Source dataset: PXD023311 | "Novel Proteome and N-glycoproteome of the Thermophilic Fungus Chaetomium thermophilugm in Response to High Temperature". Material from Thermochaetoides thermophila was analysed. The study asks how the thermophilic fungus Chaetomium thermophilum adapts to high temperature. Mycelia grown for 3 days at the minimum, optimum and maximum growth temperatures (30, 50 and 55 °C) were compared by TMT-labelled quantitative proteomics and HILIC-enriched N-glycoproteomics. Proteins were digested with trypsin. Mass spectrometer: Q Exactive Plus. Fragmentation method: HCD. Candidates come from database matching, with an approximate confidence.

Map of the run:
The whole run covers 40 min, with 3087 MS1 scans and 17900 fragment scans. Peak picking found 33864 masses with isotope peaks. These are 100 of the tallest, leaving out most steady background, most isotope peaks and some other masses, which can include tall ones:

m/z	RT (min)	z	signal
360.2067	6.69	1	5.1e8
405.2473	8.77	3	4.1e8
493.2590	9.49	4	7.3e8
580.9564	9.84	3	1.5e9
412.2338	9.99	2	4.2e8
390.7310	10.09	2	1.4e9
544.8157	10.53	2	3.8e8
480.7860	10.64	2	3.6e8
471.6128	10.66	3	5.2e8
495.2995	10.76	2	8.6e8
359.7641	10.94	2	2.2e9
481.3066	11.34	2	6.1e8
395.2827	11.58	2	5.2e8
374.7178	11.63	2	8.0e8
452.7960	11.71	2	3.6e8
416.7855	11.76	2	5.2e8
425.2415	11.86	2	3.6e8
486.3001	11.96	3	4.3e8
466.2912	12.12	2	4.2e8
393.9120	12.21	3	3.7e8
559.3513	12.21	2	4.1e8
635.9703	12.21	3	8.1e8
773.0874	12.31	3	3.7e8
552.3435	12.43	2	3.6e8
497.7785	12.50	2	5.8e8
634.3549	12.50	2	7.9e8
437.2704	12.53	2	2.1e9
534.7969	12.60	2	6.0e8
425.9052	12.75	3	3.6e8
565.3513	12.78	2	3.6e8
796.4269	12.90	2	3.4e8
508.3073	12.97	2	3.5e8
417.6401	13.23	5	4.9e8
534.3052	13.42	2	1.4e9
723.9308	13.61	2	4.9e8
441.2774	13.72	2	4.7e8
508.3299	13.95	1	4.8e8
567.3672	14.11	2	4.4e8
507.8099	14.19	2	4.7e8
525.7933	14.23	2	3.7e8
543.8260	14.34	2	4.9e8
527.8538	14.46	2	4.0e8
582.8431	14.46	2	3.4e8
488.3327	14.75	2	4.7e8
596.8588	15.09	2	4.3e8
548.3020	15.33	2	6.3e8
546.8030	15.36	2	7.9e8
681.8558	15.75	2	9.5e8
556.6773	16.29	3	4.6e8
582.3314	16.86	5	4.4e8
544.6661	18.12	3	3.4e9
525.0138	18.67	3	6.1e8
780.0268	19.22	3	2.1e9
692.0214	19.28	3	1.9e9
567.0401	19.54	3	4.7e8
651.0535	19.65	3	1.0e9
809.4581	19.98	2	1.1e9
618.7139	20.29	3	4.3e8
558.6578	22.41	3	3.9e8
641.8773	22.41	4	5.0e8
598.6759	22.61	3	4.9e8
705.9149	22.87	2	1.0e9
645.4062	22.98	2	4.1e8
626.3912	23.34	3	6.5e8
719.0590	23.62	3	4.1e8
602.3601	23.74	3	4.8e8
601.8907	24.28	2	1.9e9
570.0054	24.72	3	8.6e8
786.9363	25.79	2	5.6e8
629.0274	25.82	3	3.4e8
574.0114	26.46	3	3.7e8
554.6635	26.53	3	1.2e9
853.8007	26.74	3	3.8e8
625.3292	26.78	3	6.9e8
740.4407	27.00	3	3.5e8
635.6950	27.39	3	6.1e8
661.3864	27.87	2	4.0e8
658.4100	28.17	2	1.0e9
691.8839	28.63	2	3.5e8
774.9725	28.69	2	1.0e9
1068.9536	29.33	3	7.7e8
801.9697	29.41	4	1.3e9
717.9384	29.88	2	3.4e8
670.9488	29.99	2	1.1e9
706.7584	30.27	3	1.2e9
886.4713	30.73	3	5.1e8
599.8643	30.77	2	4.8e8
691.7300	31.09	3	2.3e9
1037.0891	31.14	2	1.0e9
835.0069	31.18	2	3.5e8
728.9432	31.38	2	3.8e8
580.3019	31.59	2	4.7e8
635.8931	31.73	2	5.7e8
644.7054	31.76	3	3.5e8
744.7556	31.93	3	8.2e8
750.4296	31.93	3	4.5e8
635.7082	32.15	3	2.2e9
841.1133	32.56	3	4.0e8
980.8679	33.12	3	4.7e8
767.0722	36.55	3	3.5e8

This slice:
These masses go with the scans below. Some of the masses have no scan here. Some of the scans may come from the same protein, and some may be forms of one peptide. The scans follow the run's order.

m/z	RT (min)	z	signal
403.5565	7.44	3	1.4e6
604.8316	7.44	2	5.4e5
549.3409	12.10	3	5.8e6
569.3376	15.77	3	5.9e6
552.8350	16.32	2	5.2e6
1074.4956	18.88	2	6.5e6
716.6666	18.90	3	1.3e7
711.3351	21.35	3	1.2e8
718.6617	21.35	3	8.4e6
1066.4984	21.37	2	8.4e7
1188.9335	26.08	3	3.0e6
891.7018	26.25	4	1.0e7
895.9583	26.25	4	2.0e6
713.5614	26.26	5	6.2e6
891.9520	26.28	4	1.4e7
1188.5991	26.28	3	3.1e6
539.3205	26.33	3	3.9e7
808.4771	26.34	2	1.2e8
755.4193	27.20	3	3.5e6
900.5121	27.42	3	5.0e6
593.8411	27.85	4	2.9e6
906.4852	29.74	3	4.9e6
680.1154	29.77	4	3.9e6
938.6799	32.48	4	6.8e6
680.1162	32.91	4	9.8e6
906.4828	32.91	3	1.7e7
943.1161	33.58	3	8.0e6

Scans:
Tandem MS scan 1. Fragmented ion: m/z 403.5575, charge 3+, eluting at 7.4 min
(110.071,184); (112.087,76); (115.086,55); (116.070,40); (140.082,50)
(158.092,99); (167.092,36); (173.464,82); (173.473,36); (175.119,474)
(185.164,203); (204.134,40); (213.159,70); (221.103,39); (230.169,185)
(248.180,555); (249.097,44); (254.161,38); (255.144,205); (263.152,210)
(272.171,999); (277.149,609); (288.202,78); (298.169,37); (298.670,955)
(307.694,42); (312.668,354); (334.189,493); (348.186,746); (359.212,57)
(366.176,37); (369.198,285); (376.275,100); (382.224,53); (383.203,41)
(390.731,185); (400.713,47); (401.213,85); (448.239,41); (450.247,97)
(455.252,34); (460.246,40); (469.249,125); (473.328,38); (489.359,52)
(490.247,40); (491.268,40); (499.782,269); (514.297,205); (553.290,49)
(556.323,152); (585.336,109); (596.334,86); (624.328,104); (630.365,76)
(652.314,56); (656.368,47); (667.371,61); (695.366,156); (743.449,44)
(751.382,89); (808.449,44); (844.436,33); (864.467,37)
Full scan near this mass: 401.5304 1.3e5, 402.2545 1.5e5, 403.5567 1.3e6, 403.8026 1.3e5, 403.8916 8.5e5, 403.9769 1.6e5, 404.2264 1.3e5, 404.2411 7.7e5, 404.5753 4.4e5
Sequences that fit:
1. [TMT6plex]-EH[Carbamidomethyl]AALEPR	fairly confident
From: Aconitate hydratase, mitochondrial (CTHT_0048840, G0SB45, Chaetomium thermophilum)
What each peak is:
110.071	imm. H
112.087	imm. R-NH3
158.092	y1-NH3+
175.119	y1+
230.169	cleaved tag
254.161	y2-H2O+
255.144	y2-NH3+
272.171	y2+
277.149	b2++
312.668	b3++
348.186	b4++
359.212	b1+
383.203	y3-H2O+
401.213	y3+
450.247	internal H[Carbamidomethyl]AAL
460.246	b6-H2O++
469.249	b6++
514.297	y4+
553.290	b2+
585.336	y5+
596.334	a3+
624.328	b3+
656.368	y6+
667.371	a4+
695.366	b4+
808.449	b5+

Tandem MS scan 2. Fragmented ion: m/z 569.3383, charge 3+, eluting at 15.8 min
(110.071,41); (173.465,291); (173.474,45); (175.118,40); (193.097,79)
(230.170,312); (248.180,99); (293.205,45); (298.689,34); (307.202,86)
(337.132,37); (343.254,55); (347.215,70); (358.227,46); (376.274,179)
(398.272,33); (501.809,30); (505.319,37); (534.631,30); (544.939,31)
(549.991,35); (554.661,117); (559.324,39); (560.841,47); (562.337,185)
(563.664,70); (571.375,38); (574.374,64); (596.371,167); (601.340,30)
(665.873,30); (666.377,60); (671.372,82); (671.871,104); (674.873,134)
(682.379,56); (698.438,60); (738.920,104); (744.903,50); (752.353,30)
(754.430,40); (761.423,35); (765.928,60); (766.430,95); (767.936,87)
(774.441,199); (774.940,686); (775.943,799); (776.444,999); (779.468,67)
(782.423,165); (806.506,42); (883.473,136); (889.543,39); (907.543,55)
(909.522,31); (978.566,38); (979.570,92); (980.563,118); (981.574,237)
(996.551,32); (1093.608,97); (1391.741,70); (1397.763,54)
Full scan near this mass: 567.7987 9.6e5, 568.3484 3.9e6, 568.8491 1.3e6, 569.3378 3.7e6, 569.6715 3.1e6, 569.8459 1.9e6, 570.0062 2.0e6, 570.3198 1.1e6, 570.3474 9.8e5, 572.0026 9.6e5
Sequences that fit: no confident match

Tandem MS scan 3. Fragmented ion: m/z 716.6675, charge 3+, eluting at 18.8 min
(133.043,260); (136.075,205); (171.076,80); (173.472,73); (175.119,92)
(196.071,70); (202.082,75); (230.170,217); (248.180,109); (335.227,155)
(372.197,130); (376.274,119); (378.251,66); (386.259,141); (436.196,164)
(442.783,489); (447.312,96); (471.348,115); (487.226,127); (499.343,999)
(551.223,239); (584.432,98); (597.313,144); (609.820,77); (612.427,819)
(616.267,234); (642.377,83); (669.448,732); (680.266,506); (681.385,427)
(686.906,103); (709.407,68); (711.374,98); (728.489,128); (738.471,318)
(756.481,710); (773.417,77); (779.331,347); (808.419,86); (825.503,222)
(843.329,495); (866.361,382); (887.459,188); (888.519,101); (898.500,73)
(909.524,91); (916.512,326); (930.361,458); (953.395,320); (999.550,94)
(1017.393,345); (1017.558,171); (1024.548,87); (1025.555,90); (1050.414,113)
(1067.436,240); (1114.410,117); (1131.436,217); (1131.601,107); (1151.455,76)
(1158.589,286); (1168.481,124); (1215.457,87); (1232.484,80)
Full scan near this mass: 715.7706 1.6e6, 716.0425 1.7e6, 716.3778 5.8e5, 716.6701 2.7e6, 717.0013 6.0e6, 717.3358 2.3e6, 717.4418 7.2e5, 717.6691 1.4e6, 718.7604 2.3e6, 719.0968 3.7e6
Sequences that fit:
1. [TMT6plex]-VGLIGSC[Carbamidomethyl]TNSSYEDM[Oxidation]NR	confident
From: Aconitate hydratase, mitochondrial (CTHT_0048840, G0SB45, Chaetomium thermophilum)
What each peak is:
133.043	imm. C(cam)
136.075	imm. Y
175.119	y1+
202.082	internal NS
230.170	cleaved tag
372.197	y3-CH4SO+
386.259	b2+
436.196	y3+
471.348	a3+
487.226	y4-CH4SO+
499.343	b3+
551.223	y4+
584.432	a4+
612.427	b4+
616.267	y5-CH4SO+
669.448	b5+
680.266	y5+
728.489	a6+
738.471	b6-H2O+
756.481	b6+
779.331	y6-CH4SO+
843.329	y6+
866.361	y7-CH4SO+
888.519	a7+
898.500	b7-H2O+
916.512	b7+
930.361	y7+
953.395	y8-CH4SO+
999.550	b8-H2O+
1017.393	y8+
1017.558	b8+
1067.436	y9-CH4SO+
1114.410	y9-NH3+
1131.436	y9+
1131.601	b9+
1168.481	y10-CH4SO+
1215.457	y10-NH3+
1232.484	y10+

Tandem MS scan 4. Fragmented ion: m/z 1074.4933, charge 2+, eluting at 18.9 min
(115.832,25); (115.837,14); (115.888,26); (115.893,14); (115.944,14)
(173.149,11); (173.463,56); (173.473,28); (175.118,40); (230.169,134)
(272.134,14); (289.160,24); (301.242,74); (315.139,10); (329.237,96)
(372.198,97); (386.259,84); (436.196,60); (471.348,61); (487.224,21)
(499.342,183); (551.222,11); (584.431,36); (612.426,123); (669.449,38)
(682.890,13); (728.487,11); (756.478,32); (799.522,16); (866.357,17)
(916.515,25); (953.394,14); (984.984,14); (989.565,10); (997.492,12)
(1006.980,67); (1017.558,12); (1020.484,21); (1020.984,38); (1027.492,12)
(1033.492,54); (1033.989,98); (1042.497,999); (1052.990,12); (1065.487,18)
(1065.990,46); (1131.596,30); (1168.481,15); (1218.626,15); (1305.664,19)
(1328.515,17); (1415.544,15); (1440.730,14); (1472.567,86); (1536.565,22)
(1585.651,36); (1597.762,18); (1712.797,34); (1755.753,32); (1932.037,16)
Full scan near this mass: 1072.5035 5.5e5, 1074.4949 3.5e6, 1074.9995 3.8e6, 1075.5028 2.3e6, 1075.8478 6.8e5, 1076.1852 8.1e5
The same neutral mass as scan 3, at another charge and at about the same time. Shared peaks include that scan's b5+, b6+, b7+, b8+, b9+, y1+, y3+ and y4+.
Sequences that fit:
1. [TMT6plex]-VGLIGSC[Carbamidomethyl]TNSSYEDM[Oxidation]NR	confident
From: Aconitate hydratase, mitochondrial (CTHT_0048840, G0SB45, Chaetomium thermophilum)
What each peak is:
175.118	y1+
230.169	cleaved tag
272.134	y2-NH3+
289.160	y2+
301.242	a1+
329.237	b1+
372.198	y3-CH4SO+
386.259	b2+
436.196	y3+
471.348	a3+
487.224	y4-CH4SO+
499.342	b3+
551.222	y4+
584.431	a4+
612.426	b4+
669.449	b5+
728.487	a6+
756.478	b6+
866.357	y7-CH4SO+
916.515	b7+
953.394	y8-CH4SO+
989.565	a8+
1017.558	b8+
1042.497	parent-CH4SO++
1065.487	parent-H2O++
1065.990	parent-NH3++
1131.596	b9+
1168.481	y10-CH4SO+
1218.626	b10+
1305.664	b11+
1328.515	y11-CH4SO+
1415.544	y12-CH4SO+
1472.567	y13-CH4SO+
1536.565	y13+
1585.651	y14-CH4SO+
1597.762	b13+
1712.797	b14+
1755.753	y16-CH4SO+

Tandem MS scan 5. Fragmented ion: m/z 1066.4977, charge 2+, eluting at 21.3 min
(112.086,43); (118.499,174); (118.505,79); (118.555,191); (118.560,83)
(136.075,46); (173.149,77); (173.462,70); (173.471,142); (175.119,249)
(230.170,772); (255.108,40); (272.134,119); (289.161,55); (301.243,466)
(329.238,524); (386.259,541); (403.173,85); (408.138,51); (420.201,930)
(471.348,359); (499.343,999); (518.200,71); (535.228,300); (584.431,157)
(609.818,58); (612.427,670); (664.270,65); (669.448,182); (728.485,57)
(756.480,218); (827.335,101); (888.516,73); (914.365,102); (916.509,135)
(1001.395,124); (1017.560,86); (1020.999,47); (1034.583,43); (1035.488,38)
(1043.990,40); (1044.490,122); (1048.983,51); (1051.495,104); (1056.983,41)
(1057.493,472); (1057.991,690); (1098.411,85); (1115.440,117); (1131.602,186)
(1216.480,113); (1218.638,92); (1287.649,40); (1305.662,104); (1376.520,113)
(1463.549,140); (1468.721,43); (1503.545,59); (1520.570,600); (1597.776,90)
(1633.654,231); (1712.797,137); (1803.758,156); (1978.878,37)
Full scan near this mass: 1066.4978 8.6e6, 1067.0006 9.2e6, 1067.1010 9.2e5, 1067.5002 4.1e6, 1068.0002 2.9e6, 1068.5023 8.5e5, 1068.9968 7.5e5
Relative to scan 4, the neutral mass is about 15.99 Da lighter. The peaks in common include scan 4's b8+, b9+, b10+, b11+, b13+, b14+, y1+ and y2+. Shifted by that mass: that scan's y3+ to 420.201, y4+ to 535.228, y13+ to 1520.570.
Sequences that fit:
1. [TMT6plex]-VGLIGSC[Carbamidomethyl]TNSSYEDMNR	confident
From: Aconitate hydratase, mitochondrial (CTHT_0048840, G0SB45, Chaetomium thermophilum)
What each peak is:
112.086	imm. R-NH3
136.075	imm. Y
175.119	y1+
230.170	cleaved tag
272.134	y2-NH3+
289.161	y2+
301.243	a1+
329.238	b1+
386.259	b2+
403.173	y3-NH3+
408.138	internal YED
420.201	y3+
471.348	a3+
499.343	b3+
518.200	y4-NH3+
535.228	y4+
584.431	a4+
612.427	b4+
664.270	y5+
669.448	b5+
728.485	a6+
756.480	b6+
827.335	y6+
888.516	a7+
914.365	y7+
916.509	b7+
1001.395	y8+
1017.560	b8+
1057.493	parent-H2O++
1057.991	parent-NH3++
1098.411	y9-NH3+
1115.440	y9+
1131.602	b9+
1216.480	y10+
1218.638	b10+
1287.649	b11-H2O+
1305.662	b11+
1376.520	y11+
1463.549	y12+
1468.721	b12+
1503.545	y13-NH3+
1520.570	y13+
1597.776	b13+
1633.654	y14+
1712.797	b14+
1803.758	y16+

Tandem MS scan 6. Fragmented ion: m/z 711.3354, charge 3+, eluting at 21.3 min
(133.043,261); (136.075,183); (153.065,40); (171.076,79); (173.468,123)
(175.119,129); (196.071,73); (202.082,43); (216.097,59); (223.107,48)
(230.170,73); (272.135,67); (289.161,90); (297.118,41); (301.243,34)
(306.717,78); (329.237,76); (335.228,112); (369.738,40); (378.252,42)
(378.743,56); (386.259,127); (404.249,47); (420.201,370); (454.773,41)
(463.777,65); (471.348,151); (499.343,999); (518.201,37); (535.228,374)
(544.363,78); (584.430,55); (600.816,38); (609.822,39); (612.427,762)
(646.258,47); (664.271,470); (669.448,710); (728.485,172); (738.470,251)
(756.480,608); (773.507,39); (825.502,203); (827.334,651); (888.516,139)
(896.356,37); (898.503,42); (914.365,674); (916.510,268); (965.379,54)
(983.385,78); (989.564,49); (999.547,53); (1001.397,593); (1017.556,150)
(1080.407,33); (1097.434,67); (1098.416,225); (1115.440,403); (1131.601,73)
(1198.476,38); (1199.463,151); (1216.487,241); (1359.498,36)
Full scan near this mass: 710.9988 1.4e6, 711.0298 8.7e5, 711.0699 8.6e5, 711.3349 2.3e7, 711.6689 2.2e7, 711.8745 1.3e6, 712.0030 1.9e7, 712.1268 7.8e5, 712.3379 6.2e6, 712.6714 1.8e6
The same neutral mass as scan 5, in a different charge state and at about the same time. The peaks in common include that scan's y3+, y4+, y5+, y6+, y7+, y8+, y9+ and y10+.
Sequences that fit:
1. [TMT6plex]-VGLIGSC[Carbamidomethyl]TNSSYEDMNR	confident
From: Aconitate hydratase, mitochondrial (CTHT_0048840, G0SB45, Chaetomium thermophilum)
What each peak is:
133.043	imm. C(cam)
136.075	imm. Y
175.119	y1+
202.082	internal NS
216.097	internal TN
230.170	cleaved tag
272.135	y2-NH3+
289.161	y2+
301.243	a1+
329.237	b1+
386.259	b2+
420.201	y3+
471.348	a3+
499.343	b3+
518.201	y4-NH3+
535.228	y4+
584.430	a4+
612.427	b4+
646.258	y5-H2O+
664.271	y5+
669.448	b5+
728.485	a6+
738.470	b6-H2O+
756.480	b6+
827.334	y6+
888.516	a7+
896.356	y7-H2O+
898.503	b7-H2O+
914.365	y7+
916.510	b7+
983.385	y8-H2O+
989.564	a8+
999.547	b8-H2O+
1001.397	y8+
1017.556	b8+
1097.434	y9-H2O+
1098.416	y9-NH3+
1115.440	y9+
1131.601	b9+
1198.476	y10-H2O+
1199.463	y10-NH3+
1216.487	y10+
1359.498	y11-NH3+

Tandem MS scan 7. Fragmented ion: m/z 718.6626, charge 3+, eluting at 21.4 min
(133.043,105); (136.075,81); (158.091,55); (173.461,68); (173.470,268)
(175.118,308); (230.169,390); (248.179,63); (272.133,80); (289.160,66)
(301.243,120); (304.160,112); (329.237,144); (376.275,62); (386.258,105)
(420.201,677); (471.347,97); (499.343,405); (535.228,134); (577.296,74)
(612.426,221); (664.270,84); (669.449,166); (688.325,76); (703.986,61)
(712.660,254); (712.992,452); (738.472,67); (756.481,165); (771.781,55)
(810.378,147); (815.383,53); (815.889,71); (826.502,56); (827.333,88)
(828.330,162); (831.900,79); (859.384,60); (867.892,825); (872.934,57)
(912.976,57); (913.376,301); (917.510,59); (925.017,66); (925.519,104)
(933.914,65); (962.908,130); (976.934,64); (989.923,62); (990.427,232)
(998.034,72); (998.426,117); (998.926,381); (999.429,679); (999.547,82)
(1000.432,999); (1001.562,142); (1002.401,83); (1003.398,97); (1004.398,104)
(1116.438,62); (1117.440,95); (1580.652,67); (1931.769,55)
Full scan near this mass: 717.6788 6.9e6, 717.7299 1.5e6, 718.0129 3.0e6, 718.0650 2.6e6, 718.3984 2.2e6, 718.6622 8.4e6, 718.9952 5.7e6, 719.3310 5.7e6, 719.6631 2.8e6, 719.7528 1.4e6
Sequences that fit: unassigned

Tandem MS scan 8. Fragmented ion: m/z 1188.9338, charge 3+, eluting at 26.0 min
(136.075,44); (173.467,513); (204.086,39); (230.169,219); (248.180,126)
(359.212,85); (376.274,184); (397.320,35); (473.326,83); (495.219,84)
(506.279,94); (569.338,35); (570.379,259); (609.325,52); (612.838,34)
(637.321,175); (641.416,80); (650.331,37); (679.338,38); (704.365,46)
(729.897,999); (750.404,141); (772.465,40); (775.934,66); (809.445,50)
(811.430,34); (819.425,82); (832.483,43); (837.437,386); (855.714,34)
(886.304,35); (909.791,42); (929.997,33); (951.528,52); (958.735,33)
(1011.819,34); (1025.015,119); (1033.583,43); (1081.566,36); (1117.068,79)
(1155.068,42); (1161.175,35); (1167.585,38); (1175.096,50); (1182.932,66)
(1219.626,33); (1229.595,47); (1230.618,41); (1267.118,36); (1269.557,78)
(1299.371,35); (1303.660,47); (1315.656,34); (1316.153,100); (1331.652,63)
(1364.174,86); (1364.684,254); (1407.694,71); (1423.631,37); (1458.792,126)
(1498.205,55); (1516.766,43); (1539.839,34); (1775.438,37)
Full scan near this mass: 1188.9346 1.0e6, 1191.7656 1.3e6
Sequences that fit:
1. [TMT6plex]-EFMLSPPQGDALPAGSYDPGRDTYQAPPK[TMT6plex] via the M+1 peak	confident
From: Aconitate hydratase, mitochondrial (CTHT_0048840, G0SB45, Chaetomium thermophilum)
What each peak is:
136.075	imm. Y
230.169	cleaved tag
359.212	b1+
376.274	y1+
473.326	y2+
495.219	internal PPQGD
506.279	b2+
570.379	y3+
609.325	a3+
637.321	b3+
641.416	y4+
729.897	y11++
750.404	b4+
809.445	a5+
819.425	b5-H2O+
837.437	b5+
1025.015	y17++
1033.583	y7+
1081.566	y18++
1117.068	y19++
1182.932	parent-NH3+++
1267.118	y22++
1303.660	a10+
1315.656	y23++
1316.153	y23++ 13C
1331.652	b10+
1364.174	y24++
1364.684	y24++ 13C
1407.694	y25++
1458.792	y11+

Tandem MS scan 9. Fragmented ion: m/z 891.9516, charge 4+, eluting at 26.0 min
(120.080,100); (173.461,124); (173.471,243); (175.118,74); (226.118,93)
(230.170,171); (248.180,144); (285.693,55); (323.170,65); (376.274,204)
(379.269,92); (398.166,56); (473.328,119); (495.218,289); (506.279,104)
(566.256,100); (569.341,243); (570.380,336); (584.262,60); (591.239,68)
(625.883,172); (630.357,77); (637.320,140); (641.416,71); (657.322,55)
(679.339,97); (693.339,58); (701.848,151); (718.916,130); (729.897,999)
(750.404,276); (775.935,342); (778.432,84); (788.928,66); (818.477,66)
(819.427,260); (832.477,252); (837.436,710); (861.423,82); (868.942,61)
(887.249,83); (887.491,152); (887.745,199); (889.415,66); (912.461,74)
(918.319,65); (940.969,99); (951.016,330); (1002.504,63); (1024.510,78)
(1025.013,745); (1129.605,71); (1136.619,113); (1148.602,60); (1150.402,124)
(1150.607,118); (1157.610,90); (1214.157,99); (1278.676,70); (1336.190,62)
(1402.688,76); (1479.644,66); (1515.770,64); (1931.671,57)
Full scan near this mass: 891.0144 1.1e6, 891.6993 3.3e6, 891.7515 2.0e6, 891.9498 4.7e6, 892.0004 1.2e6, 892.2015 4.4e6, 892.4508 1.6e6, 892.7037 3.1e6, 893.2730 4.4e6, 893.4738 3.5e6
Sequences that fit:
1. [TMT6plex]-EFMLSPPQGDALPAGSYDPGRDTYQAPPK[TMT6plex] via the M+1 peak	confident
From: Aconitate hydratase, mitochondrial (CTHT_0048840, G0SB45, Chaetomium thermophilum)
What each peak is:
120.080	imm. F
226.118	internal PQ
230.170	cleaved tag
285.693	y3++
323.170	internal PPQ
376.274	y1+
398.166	internal PQGD
473.328	y2+
495.218	internal PPQGD
506.279	b2+
566.256	internal PPQGDA
570.380	y3+
591.239	internal PAGSYD
637.320	b3+
641.416	y4+
729.897	y11++
750.404	b4+
819.427	b5-H2O+
837.436	b5+
868.942	y13++
912.461	y14++
940.969	y15++
1025.013	y17++
1148.602	y8+
1402.688	b11+
1515.770	b12+

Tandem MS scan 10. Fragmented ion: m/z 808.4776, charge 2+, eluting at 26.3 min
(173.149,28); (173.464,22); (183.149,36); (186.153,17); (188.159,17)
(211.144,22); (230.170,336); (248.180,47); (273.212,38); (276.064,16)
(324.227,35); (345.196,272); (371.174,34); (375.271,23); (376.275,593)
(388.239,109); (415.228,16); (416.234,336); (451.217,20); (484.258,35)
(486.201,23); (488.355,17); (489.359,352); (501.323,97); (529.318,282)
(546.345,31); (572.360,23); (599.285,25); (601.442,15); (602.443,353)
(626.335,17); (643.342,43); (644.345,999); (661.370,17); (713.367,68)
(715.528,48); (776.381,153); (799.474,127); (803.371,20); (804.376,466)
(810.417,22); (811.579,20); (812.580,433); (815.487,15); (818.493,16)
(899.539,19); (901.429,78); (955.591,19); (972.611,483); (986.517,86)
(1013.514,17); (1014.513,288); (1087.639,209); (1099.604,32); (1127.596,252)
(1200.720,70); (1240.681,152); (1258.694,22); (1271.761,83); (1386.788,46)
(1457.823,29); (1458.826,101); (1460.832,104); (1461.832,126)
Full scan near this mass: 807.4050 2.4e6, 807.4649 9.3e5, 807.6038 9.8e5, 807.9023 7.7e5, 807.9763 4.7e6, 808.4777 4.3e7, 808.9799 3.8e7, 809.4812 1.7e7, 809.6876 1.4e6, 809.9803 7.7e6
Sequences that fit:
1. [TMT6plex]-DAIDC[Carbamidomethyl]PILIK[TMT6plex]	confident
From: Aconitate hydratase, mitochondrial (CTHT_0048840, G0SB45, Chaetomium thermophilum)
What each peak is:
183.149	internal PI-CO
211.144	internal PI
230.170	cleaved tag
276.064	internal DC[Carbamidomethyl]
324.227	internal PIL
345.196	b1+
371.174	internal C[Carbamidomethyl]PI
376.275	y1+
388.239	a2+
416.234	b2+
484.258	internal C[Carbamidomethyl]PIL
486.201	internal IDC[Carbamidomethyl]P
489.359	y2+
501.323	a3+
529.318	b3+
602.443	y3+
626.335	b4-H2O+
644.345	b4+
715.528	y4+
776.381	a5+
799.474	parent-H2O++
804.376	b5+
812.580	y5+
901.429	b6+
955.591	y6-NH3+
972.611	y6+
986.517	a7+
1014.513	b7+
1087.639	y7+
1099.604	a8+
1127.596	b8+
1200.720	y8+
1240.681	b9+
1271.761	y9+

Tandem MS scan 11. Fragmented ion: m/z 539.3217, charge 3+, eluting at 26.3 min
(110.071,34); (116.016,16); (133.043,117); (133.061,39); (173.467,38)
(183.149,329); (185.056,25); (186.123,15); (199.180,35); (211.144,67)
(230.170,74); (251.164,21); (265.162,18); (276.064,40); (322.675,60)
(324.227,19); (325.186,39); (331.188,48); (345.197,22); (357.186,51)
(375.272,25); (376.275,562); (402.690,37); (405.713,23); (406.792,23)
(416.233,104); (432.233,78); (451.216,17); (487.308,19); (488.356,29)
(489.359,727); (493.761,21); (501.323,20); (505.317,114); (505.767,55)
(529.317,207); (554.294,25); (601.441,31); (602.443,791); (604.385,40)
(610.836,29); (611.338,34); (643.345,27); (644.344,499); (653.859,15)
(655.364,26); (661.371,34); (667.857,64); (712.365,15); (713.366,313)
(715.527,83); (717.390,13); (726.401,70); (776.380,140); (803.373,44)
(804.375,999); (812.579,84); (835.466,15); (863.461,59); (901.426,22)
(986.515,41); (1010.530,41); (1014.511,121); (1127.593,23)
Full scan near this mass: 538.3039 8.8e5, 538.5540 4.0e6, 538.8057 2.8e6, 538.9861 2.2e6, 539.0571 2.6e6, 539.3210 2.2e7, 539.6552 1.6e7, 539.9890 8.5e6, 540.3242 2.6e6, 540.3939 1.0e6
The same neutral mass as scan 10, at another charge and at about the same time. Shared peaks include scan 10's b6+, b7+, b8+, y1+, y2+, y3+, y4+ and y5+.
Sequences that fit:
1. [TMT6plex]-DAIDC[Carbamidomethyl]PILIK[TMT6plex]	confident
From: Aconitate hydratase, mitochondrial (CTHT_0048840, G0SB45, Chaetomium thermophilum)
What each peak is:
133.043	imm. C(cam)
183.149	internal PI-CO
211.144	internal PI
230.170	cleaved tag
276.064	internal DC[Carbamidomethyl]
324.227	internal PIL
345.197	b1+
376.275	y1+
406.792	y5++
416.233	b2+
489.359	y2+
501.323	a3+
529.317	b3+
602.443	y3+
644.344	b4+
715.527	y4+
776.380	a5+
804.375	b5+
812.579	y5+
901.426	b6+
986.515	a7+
1014.511	b7+
1127.593	b8+
Apparently also in the isolation window: [TMT6plex]-YVYAHFPINVNVEK[TMT6plex]/4 at m/z 538.55, with y2+ 505.317, y3+ 604.385, b3+ 655.364, b4+ 726.401, b5+ 863.461, b6+ 1010.530

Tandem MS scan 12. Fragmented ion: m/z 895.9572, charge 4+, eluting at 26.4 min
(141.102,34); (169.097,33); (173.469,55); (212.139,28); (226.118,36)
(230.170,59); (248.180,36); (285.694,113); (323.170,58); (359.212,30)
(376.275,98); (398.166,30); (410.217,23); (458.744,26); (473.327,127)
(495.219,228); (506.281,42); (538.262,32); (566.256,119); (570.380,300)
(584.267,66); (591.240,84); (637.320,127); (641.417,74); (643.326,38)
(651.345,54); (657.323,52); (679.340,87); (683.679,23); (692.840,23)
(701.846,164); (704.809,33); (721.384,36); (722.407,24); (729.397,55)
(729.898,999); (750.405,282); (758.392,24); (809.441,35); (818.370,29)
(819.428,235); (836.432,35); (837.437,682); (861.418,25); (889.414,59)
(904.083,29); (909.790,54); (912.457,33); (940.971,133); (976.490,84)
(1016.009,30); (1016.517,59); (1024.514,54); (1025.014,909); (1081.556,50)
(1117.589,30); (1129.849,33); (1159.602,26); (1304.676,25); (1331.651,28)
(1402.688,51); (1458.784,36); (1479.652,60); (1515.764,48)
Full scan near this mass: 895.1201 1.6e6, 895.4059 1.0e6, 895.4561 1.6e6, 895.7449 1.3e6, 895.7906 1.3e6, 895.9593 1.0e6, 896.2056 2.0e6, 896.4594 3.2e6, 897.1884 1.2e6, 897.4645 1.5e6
Sequences that fit:
1. [TMT6plex]-EFMLSPPQGDALP[Oxidation]AGSYDPGRDTYQAPPK[TMT6plex] via the M+1 peak	fairly confident
From: Aconitate hydratase, mitochondrial (CTHT_0048840, G0SB45, Chaetomium thermophilum)
What each peak is:
141.102	internal AP-CO
169.097	internal AP
226.118	internal PQ
230.170	cleaved tag
285.694	y3++
323.170	internal PPQ
359.212	b1+
376.275	y1+
398.166	internal PQGD
473.327	y2+
495.219	internal PPQGD
506.281	b2+
566.256	internal PPQGDA
570.380	y3+
637.320	b3+
641.417	y4+
721.384	y11-NH3++
722.407	a4+
729.898	y11++
750.405	b4+
809.441	a5+
819.428	b5-H2O+
837.437	b5+
912.457	y14++
940.971	y15++
976.490	y16++
1159.602	b8+
1331.651	b10+
1402.688	b11+
1458.784	y11+
1515.764	b12+

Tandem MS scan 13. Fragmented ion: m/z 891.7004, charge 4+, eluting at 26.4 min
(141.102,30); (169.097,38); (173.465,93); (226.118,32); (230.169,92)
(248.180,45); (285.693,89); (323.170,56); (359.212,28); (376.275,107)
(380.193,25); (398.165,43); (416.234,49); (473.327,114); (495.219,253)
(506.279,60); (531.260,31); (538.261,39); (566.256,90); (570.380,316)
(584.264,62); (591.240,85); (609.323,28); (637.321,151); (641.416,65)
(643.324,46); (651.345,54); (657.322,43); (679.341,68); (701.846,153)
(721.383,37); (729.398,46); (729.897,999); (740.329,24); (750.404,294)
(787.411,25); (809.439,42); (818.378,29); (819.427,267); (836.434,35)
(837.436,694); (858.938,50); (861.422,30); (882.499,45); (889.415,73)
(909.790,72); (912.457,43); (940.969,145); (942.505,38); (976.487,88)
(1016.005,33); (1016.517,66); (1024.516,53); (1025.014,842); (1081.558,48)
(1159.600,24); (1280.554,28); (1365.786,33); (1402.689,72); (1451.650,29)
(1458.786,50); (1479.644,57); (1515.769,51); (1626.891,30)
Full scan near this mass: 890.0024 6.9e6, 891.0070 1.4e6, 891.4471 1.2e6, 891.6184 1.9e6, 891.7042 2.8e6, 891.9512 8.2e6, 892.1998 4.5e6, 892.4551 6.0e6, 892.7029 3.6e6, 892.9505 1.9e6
Sequences that fit:
1. [TMT6plex]-EFMLSPPQGDALPAGSYDPGRDTYQAPPK[TMT6plex]	confident
From: Aconitate hydratase, mitochondrial (CTHT_0048840, G0SB45, Chaetomium thermophilum)
What each peak is:
141.102	internal PA-CO
169.097	internal PA
226.118	internal PQ
230.169	cleaved tag
285.693	y3++
323.170	internal PPQ
359.212	b1+
376.275	y1+
380.193	internal PPQG
398.165	internal PQGD
473.327	y2+
495.219	internal PPQGD
506.279	b2+
566.256	internal PPQGDA
570.380	y3+
591.240	internal PAGSYD
609.323	a3+
637.321	b3+
641.416	y4+
729.897	y11++
750.404	b4+
787.411	y12++
809.439	a5+
819.427	b5-H2O+
837.436	b5+
909.790	y24+++
912.457	y14++
940.969	y15++
976.487	y16++
1016.005	y17-H2O++
1025.014	y17++
1081.558	y18++
1159.600	b8+
1402.689	b11+
1458.786	y11+
1515.769	b12+

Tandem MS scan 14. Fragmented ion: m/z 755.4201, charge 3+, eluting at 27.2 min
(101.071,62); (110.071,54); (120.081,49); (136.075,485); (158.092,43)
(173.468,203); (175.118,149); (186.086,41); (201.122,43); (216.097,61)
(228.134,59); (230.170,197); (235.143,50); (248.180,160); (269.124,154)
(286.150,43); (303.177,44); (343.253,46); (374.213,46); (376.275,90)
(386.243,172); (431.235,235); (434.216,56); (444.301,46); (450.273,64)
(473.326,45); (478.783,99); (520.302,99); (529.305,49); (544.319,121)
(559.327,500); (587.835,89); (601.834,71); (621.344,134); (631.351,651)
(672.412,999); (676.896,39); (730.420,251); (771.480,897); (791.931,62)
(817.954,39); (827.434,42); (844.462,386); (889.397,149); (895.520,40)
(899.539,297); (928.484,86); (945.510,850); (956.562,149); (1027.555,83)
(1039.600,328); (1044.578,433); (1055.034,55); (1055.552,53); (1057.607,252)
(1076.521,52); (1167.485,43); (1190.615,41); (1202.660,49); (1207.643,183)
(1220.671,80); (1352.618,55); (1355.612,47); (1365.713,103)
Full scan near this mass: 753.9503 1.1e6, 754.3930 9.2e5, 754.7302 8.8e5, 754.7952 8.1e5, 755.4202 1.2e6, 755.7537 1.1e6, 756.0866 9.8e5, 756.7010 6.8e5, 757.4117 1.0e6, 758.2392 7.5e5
Sequences that fit:
1. [TMT6plex]-TLDIVQGTYVTNVSLGAQR	confident
From: Fe2OG dioxygenase domain-containing protein (CTHT_0047190, G0S9U3, Chaetomium thermophilum)
What each peak is:
101.071	imm. Q
136.075	imm. Y
158.092	y1-NH3+
175.118	y1+
186.086	internal QG
201.122	internal VT
216.097	internal TN
228.134	internal VQ
230.170	cleaved tag
286.150	y2-NH3+
303.177	y2+
374.213	y3+
431.235	y4+
444.301	b2+
544.319	y5+
559.327	b3+
631.351	y6+
672.412	b4+
730.420	y7+
771.480	b5+
827.434	y8-NH3+
844.462	y8+
899.539	b6+
928.484	y9-NH3+
945.510	y9+
956.562	b7+
1027.555	y10-NH3+
1039.600	b8-H2O+
1044.578	y10+
1057.607	b8+
1190.615	y11-NH3+
1202.660	b9-H2O+
1207.643	y11+
1220.671	b9+
1365.713	y13+

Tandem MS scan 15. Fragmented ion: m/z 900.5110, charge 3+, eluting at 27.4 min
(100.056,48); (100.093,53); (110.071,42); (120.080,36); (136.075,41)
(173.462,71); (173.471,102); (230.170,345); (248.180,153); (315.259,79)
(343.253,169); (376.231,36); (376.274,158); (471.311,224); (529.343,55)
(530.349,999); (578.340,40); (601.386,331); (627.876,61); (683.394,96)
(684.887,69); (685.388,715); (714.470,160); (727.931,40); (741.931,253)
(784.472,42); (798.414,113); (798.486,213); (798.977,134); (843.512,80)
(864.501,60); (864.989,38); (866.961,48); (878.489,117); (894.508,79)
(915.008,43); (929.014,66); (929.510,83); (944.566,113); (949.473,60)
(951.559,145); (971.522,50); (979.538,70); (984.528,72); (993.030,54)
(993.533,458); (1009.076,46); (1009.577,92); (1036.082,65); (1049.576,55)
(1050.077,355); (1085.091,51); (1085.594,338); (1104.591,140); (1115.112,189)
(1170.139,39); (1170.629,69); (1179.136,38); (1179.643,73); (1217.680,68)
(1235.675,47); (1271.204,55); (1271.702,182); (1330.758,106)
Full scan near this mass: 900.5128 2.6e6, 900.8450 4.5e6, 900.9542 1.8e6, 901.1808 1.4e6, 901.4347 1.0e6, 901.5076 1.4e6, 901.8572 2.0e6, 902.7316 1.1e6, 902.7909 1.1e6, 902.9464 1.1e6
Sequences that fit:
1. [TMT6plex]-IQPDDK[TMT6plex]VDILC[Carbamidomethyl]TELAPGK[TMT6plex]	confident
From: Aconitate hydratase, mitochondrial (CTHT_0048840, G0SB45, Chaetomium thermophilum)
What each peak is:
230.170	cleaved tag
315.259	a1+
343.253	b1+
376.274	y1+
471.311	b2+
530.349	y3+
578.340	b6++
601.386	y4+
627.876	b7++
683.394	b4+
685.388	b8++
714.470	y5+
741.931	b9++
798.414	b5+
843.512	y6+
878.489	b11++
894.508	parent-H2O+++
929.014	b12++
929.510	b12++ 13C
944.566	y7+
951.559	y13++
984.528	b13-H2O++
993.533	b13++
1009.076	y14++
1009.577	y14++ 13C
1050.077	b14++
1085.594	b15++
1104.591	y8+
1115.112	y16++
1170.139	y17-H2O++
1170.629	y17-NH3++
1179.136	y17++
1179.643	y17++ 13C
1217.680	y9+
1330.758	y10+

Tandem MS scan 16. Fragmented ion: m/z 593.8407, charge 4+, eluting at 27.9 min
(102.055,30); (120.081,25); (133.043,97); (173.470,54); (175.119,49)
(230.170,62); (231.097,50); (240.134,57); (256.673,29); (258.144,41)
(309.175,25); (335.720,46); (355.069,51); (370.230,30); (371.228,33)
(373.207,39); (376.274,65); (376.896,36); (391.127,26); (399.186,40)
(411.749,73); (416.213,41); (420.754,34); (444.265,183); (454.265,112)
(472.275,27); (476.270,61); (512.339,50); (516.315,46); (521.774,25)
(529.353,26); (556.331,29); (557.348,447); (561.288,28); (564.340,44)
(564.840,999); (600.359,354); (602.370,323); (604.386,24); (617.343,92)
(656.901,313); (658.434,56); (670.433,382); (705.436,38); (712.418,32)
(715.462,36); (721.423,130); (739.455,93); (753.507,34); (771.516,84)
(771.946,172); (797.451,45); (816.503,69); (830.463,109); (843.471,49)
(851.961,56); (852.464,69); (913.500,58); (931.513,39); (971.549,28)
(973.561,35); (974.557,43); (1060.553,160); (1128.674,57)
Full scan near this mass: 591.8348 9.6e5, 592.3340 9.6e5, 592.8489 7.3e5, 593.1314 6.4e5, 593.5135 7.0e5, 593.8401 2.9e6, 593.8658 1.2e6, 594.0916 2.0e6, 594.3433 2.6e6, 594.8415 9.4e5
Sequences that fit:
1. [TMT6plex]-VDILC[Carbamidomethyl]TELAPGK[TMT6plex]PITMR	confident
From: Aconitate hydratase, mitochondrial (CTHT_0048840, G0SB45, Chaetomium thermophilum)
What each peak is:
102.055	imm. E
133.043	imm. C(cam)
175.119	y1+
230.170	cleaved tag
231.097	internal TE
309.175	y5++
376.896	y8+++
391.127	internal C[Carbamidomethyl]TE
444.265	b2+
512.339	internal PGK[TMT6plex]
516.315	y7++
529.353	a3+
556.331	y8-NH3++
557.348	b3+
564.840	y8++
600.359	y9++
617.343	y5+
656.901	y10++
670.433	b4+
712.418	y11-H2O++
721.423	y11++
771.946	y12++
830.463	b5+
851.961	y13++
852.464	y13++ 13C
913.500	b6-H2O+
931.513	b6+
1060.553	b7+
1128.674	y8+

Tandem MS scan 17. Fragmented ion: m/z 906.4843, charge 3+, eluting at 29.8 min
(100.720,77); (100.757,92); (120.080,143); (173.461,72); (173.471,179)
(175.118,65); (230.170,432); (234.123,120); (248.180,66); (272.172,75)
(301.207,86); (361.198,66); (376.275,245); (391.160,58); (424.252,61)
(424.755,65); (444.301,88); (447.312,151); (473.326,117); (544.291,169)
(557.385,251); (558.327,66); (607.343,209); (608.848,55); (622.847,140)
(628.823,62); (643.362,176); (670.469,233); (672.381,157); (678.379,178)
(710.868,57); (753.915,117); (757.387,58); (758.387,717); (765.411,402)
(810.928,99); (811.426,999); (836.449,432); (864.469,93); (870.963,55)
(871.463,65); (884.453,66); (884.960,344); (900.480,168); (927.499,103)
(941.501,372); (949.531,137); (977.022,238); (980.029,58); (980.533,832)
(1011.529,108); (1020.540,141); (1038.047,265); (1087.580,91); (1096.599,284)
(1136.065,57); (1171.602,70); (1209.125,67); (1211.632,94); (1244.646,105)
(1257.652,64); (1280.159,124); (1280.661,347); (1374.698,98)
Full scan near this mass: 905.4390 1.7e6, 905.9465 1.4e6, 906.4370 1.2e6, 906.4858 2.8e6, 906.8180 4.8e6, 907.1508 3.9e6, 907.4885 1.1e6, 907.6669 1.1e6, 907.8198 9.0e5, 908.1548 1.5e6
Sequences that fit:
1. [TMT6plex]-ANEVN[Deamidated]K[TMT6plex]EVYDFLASAC[Carbamidomethyl]AK[TMT6plex]	confident
From: Aconitate hydratase, mitochondrial (CTHT_0048840, G0SB45, Chaetomium thermophilum)
What each peak is:
120.080	imm. F
230.170	cleaved tag
301.207	b1+
376.275	y1+
447.312	y2+
544.291	b3+
558.327	b6++
607.343	y3+
622.847	b7++
643.362	b4+
672.381	b8++
678.379	y4+
753.915	b9++
758.387	b5+
765.411	y5+
811.426	b10++
836.449	y6+
884.960	b11++
900.480	parent-H2O+++
941.501	b12++
949.531	y7+
977.022	b13++
980.533	y13++
1011.529	b14-H2O++
1020.540	b14++
1038.047	y14++
1087.580	y15++
1096.599	y8+
1136.065	b16++
1209.125	y17++
1211.632	y9+
1374.698	y10+

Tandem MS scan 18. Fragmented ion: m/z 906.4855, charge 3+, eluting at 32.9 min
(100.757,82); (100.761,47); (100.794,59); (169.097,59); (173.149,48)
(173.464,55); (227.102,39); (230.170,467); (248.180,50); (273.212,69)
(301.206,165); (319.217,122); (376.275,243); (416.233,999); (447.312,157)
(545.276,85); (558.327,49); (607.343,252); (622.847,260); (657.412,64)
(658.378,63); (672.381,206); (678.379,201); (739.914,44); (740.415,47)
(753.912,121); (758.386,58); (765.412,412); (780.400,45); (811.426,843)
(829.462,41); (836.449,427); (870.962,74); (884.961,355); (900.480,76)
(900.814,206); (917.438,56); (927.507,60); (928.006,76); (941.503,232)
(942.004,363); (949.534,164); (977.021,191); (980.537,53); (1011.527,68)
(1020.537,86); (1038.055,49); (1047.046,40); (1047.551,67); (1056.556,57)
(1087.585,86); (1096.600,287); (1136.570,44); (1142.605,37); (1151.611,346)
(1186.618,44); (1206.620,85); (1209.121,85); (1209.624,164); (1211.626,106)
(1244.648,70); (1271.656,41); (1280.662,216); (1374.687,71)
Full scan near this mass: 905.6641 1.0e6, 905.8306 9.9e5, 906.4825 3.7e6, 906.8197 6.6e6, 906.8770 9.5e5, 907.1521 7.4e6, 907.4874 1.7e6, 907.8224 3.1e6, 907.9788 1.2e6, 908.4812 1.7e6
The same precursor as scan 17, but 3 min later. A modification may sit on another residue here, which would move the fragments between the two sites. Shared peaks include that scan's y5+, y6+, y7+, y8+, y9+, y10+, y13++ and y17++.
Sequences that fit:
1. [TMT6plex]-AN[Deamidated]EVNK[TMT6plex]EVYDFLASAC[Carbamidomethyl]AK[TMT6plex]	confident
From: Aconitate hydratase, mitochondrial (CTHT_0048840, G0SB45, Chaetomium thermophilum)
What each peak is:
230.170	cleaved tag
273.212	a1+
301.206	b1+
376.275	y1+
416.233	b2+
447.312	y2+
545.276	b3+
558.327	b6++
607.343	y3+
622.847	b7++
672.381	b8++
678.379	y4+
753.912	b9++
758.386	b5+
765.412	y5+
811.426	b10++
836.449	y6+
884.961	b11++
900.480	parent-H2O+++
900.814	parent-NH3+++
941.503	b12++
942.004	b12++ 13C
949.534	y7+
977.021	b13++
980.537	y13++
1011.527	b14-H2O++
1020.537	b14++
1047.046	b15-H2O++
1047.551	b15-NH3++
1096.600	y8+
1142.605	y16-H2O++
1151.611	y16++
1209.121	y17++
1209.624	y17++ 13C
1211.626	y9+
1374.687	y10+

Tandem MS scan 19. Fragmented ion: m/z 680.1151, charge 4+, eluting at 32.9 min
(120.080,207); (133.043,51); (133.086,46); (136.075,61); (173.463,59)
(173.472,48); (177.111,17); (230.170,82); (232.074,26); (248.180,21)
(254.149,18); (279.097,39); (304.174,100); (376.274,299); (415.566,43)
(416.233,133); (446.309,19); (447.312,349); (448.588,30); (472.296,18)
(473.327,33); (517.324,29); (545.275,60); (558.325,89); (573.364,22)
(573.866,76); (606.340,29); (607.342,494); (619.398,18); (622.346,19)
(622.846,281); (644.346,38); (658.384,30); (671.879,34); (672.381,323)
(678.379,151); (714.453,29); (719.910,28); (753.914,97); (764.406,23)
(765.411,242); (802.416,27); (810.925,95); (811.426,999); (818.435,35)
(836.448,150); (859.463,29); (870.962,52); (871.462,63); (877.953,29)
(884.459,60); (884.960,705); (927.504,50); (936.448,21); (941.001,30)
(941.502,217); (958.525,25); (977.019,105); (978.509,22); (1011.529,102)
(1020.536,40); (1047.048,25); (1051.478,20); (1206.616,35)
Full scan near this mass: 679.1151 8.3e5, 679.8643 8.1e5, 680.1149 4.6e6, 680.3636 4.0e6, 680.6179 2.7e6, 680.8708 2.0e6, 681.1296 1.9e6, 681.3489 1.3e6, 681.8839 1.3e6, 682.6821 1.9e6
Same neutral mass as scan 17, at another charge, but 3 min later. A modification may sit on another residue here, which would move the fragments between the two sites. Recurring here: scan 17's b13++, b14++, y1+, y2+, y3+, y4+, y5+ and y6+.
Sequences that fit:
1. [TMT6plex]-AN[Deamidated]EVNK[TMT6plex]EVYDFLASAC[Carbamidomethyl]AK[TMT6plex]	confident
From: Aconitate hydratase, mitochondrial (CTHT_0048840, G0SB45, Chaetomium thermophilum)
What each peak is:
120.080	imm. F
133.043	imm. C(cam)
136.075	imm. Y
230.170	cleaved tag
232.074	internal AC[Carbamidomethyl]
279.097	internal YD
304.174	y3++
376.274	y1+
416.233	b2+
447.312	y2+
545.275	b3+
558.325	b6++
607.342	y3+
622.846	b7++
644.346	b4+
672.381	b8++
678.379	y4+
753.914	b9++
765.411	y5+
802.416	b10-H2O++
811.426	b10++
818.435	y6-H2O+
836.448	y6+
884.960	b11++
941.502	b12++
977.019	b13++
1011.529	b14-H2O++
1020.536	b14++
1047.048	b15-H2O++

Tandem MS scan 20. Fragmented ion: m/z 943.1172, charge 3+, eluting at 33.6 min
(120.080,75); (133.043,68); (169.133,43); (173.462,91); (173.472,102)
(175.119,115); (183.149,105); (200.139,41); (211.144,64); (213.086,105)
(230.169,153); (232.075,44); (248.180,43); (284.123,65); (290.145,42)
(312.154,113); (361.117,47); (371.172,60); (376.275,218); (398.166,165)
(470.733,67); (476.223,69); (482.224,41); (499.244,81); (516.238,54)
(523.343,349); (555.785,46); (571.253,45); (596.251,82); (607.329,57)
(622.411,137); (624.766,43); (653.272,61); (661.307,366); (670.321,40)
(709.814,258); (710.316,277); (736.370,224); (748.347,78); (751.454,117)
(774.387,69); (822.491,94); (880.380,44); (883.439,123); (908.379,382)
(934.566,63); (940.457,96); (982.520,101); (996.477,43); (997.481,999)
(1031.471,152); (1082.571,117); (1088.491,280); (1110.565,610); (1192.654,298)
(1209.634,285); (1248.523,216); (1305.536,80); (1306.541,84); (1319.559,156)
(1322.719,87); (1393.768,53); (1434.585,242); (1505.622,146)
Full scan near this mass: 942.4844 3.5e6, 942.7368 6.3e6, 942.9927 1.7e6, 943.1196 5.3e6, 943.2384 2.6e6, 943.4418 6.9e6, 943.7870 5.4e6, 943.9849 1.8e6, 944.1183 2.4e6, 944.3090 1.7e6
Sequences that fit:
1. [TMT6plex]-TFEEFGGIVLAN[Deamidated]AC[Carbamidomethyl]GPC[Carbamidomethyl]IGQWDR	confident
From: Aconitate hydratase, mitochondrial (CTHT_0048840, G0SB45, Chaetomium thermophilum)
What each peak is:
120.080	imm. F
133.043	imm. C(cam)
175.119	y1+
230.169	cleaved tag
232.075	internal AC[Carbamidomethyl]
290.145	y2+
371.172	internal PC[Carbamidomethyl]I
476.223	y3+
516.238	y8++
607.329	b3+
624.766	y10++
661.307	y5+
736.370	b4+
774.387	y6+
883.439	b5+
940.457	b6+
997.481	b7+
1031.471	y8+
1082.571	a8+
1088.491	y9+
1110.565	b8+
1209.634	b9+
1248.523	y10+
1319.559	y11+
1322.719	b10+
1434.585	y12+
1505.622	y13+

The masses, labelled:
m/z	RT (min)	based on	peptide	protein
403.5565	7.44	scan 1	[TMT6plex]-EH[Carbamidomethyl]AALEPR	Aconitate hydratase, mitochondrial (G0SB45)
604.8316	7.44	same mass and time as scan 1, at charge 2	[TMT6plex]-EH[Carbamidomethyl]AALEPR	Aconitate hydratase, mitochondrial (G0SB45)
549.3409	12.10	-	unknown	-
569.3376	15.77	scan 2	unknown	-
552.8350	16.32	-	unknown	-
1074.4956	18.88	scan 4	[TMT6plex]-VGLIGSC[Carbamidomethyl]TNSSYEDM[Oxidation]NR	Aconitate hydratase, mitochondrial (G0SB45)
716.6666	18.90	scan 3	[TMT6plex]-VGLIGSC[Carbamidomethyl]TNSSYEDM[Oxidation]NR	Aconitate hydratase, mitochondrial (G0SB45)
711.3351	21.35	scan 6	[TMT6plex]-VGLIGSC[Carbamidomethyl]TNSSYEDMNR	Aconitate hydratase, mitochondrial (G0SB45)
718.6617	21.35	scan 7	unknown	-
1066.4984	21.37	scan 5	[TMT6plex]-VGLIGSC[Carbamidomethyl]TNSSYEDMNR	Aconitate hydratase, mitochondrial (G0SB45)
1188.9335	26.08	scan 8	[TMT6plex]-EFMLSPPQGDALPAGSYDPGRDTYQAPPK[TMT6plex] via the M+1 peak	Aconitate hydratase, mitochondrial (G0SB45)
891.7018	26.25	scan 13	[TMT6plex]-EFMLSPPQGDALPAGSYDPGRDTYQAPPK[TMT6plex]	Aconitate hydratase, mitochondrial (G0SB45)
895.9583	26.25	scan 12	[TMT6plex]-EFMLSPPQGDALP[Oxidation]AGSYDPGRDTYQAPPK[TMT6plex] via the M+1 peak	Aconitate hydratase, mitochondrial (G0SB45)
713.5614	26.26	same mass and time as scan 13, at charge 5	[TMT6plex]-EFMLSPPQGDALPAGSYDPGRDTYQAPPK[TMT6plex]	Aconitate hydratase, mitochondrial (G0SB45)
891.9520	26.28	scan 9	[TMT6plex]-EFMLSPPQGDALPAGSYDPGRDTYQAPPK[TMT6plex] via the M+1 peak	Aconitate hydratase, mitochondrial (G0SB45)
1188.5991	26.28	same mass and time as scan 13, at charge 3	[TMT6plex]-EFMLSPPQGDALPAGSYDPGRDTYQAPPK[TMT6plex]	Aconitate hydratase, mitochondrial (G0SB45)
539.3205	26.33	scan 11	[TMT6plex]-DAIDC[Carbamidomethyl]PILIK[TMT6plex]	Aconitate hydratase, mitochondrial (G0SB45)
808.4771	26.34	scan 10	[TMT6plex]-DAIDC[Carbamidomethyl]PILIK[TMT6plex]	Aconitate hydratase, mitochondrial (G0SB45)
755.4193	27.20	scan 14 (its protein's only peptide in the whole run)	[TMT6plex]-TLDIVQGTYVTNVSLGAQR	Fe2OG dioxygenase domain-containing protein (G0S9U3) (rests on one peptide)
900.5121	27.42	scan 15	[TMT6plex]-IQPDDK[TMT6plex]VDILC[Carbamidomethyl]TELAPGK[TMT6plex]	Aconitate hydratase, mitochondrial (G0SB45)
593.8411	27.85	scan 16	[TMT6plex]-VDILC[Carbamidomethyl]TELAPGK[TMT6plex]PITMR	Aconitate hydratase, mitochondrial (G0SB45)
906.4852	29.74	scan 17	[TMT6plex]-ANEVN[Deamidated]K[TMT6plex]EVYDFLASAC[Carbamidomethyl]AK[TMT6plex]	Aconitate hydratase, mitochondrial (G0SB45)
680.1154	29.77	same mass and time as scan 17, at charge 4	[TMT6plex]-ANEVN[Deamidated]K[TMT6plex]EVYDFLASAC[Carbamidomethyl]AK[TMT6plex]	Aconitate hydratase, mitochondrial (G0SB45)
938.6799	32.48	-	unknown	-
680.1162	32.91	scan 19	[TMT6plex]-AN[Deamidated]EVNK[TMT6plex]EVYDFLASAC[Carbamidomethyl]AK[TMT6plex]	Aconitate hydratase, mitochondrial (G0SB45)
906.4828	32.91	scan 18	[TMT6plex]-AN[Deamidated]EVNK[TMT6plex]EVYDFLASAC[Carbamidomethyl]AK[TMT6plex]	Aconitate hydratase, mitochondrial (G0SB45)
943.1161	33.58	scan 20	[TMT6plex]-TFEEFGGIVLAN[Deamidated]AC[Carbamidomethyl]GPC[Carbamidomethyl]IGQWDR	Aconitate hydratase, mitochondrial (G0SB45)

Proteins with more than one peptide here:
- Scans 1, 3, 4, 5, 6, 8, 9, 10, 11, 12, 13, 15, 16, 17, 18, 19 and 20: 8 peptides of Aconitate hydratase, mitochondrial (CTHT_0048840, G0SB45, Chaetomium thermophilum). These scans cover residues 149-166, 363-379, 419-441, 505-533, 562-571, 656-663 and 702-724 of its 764 residues.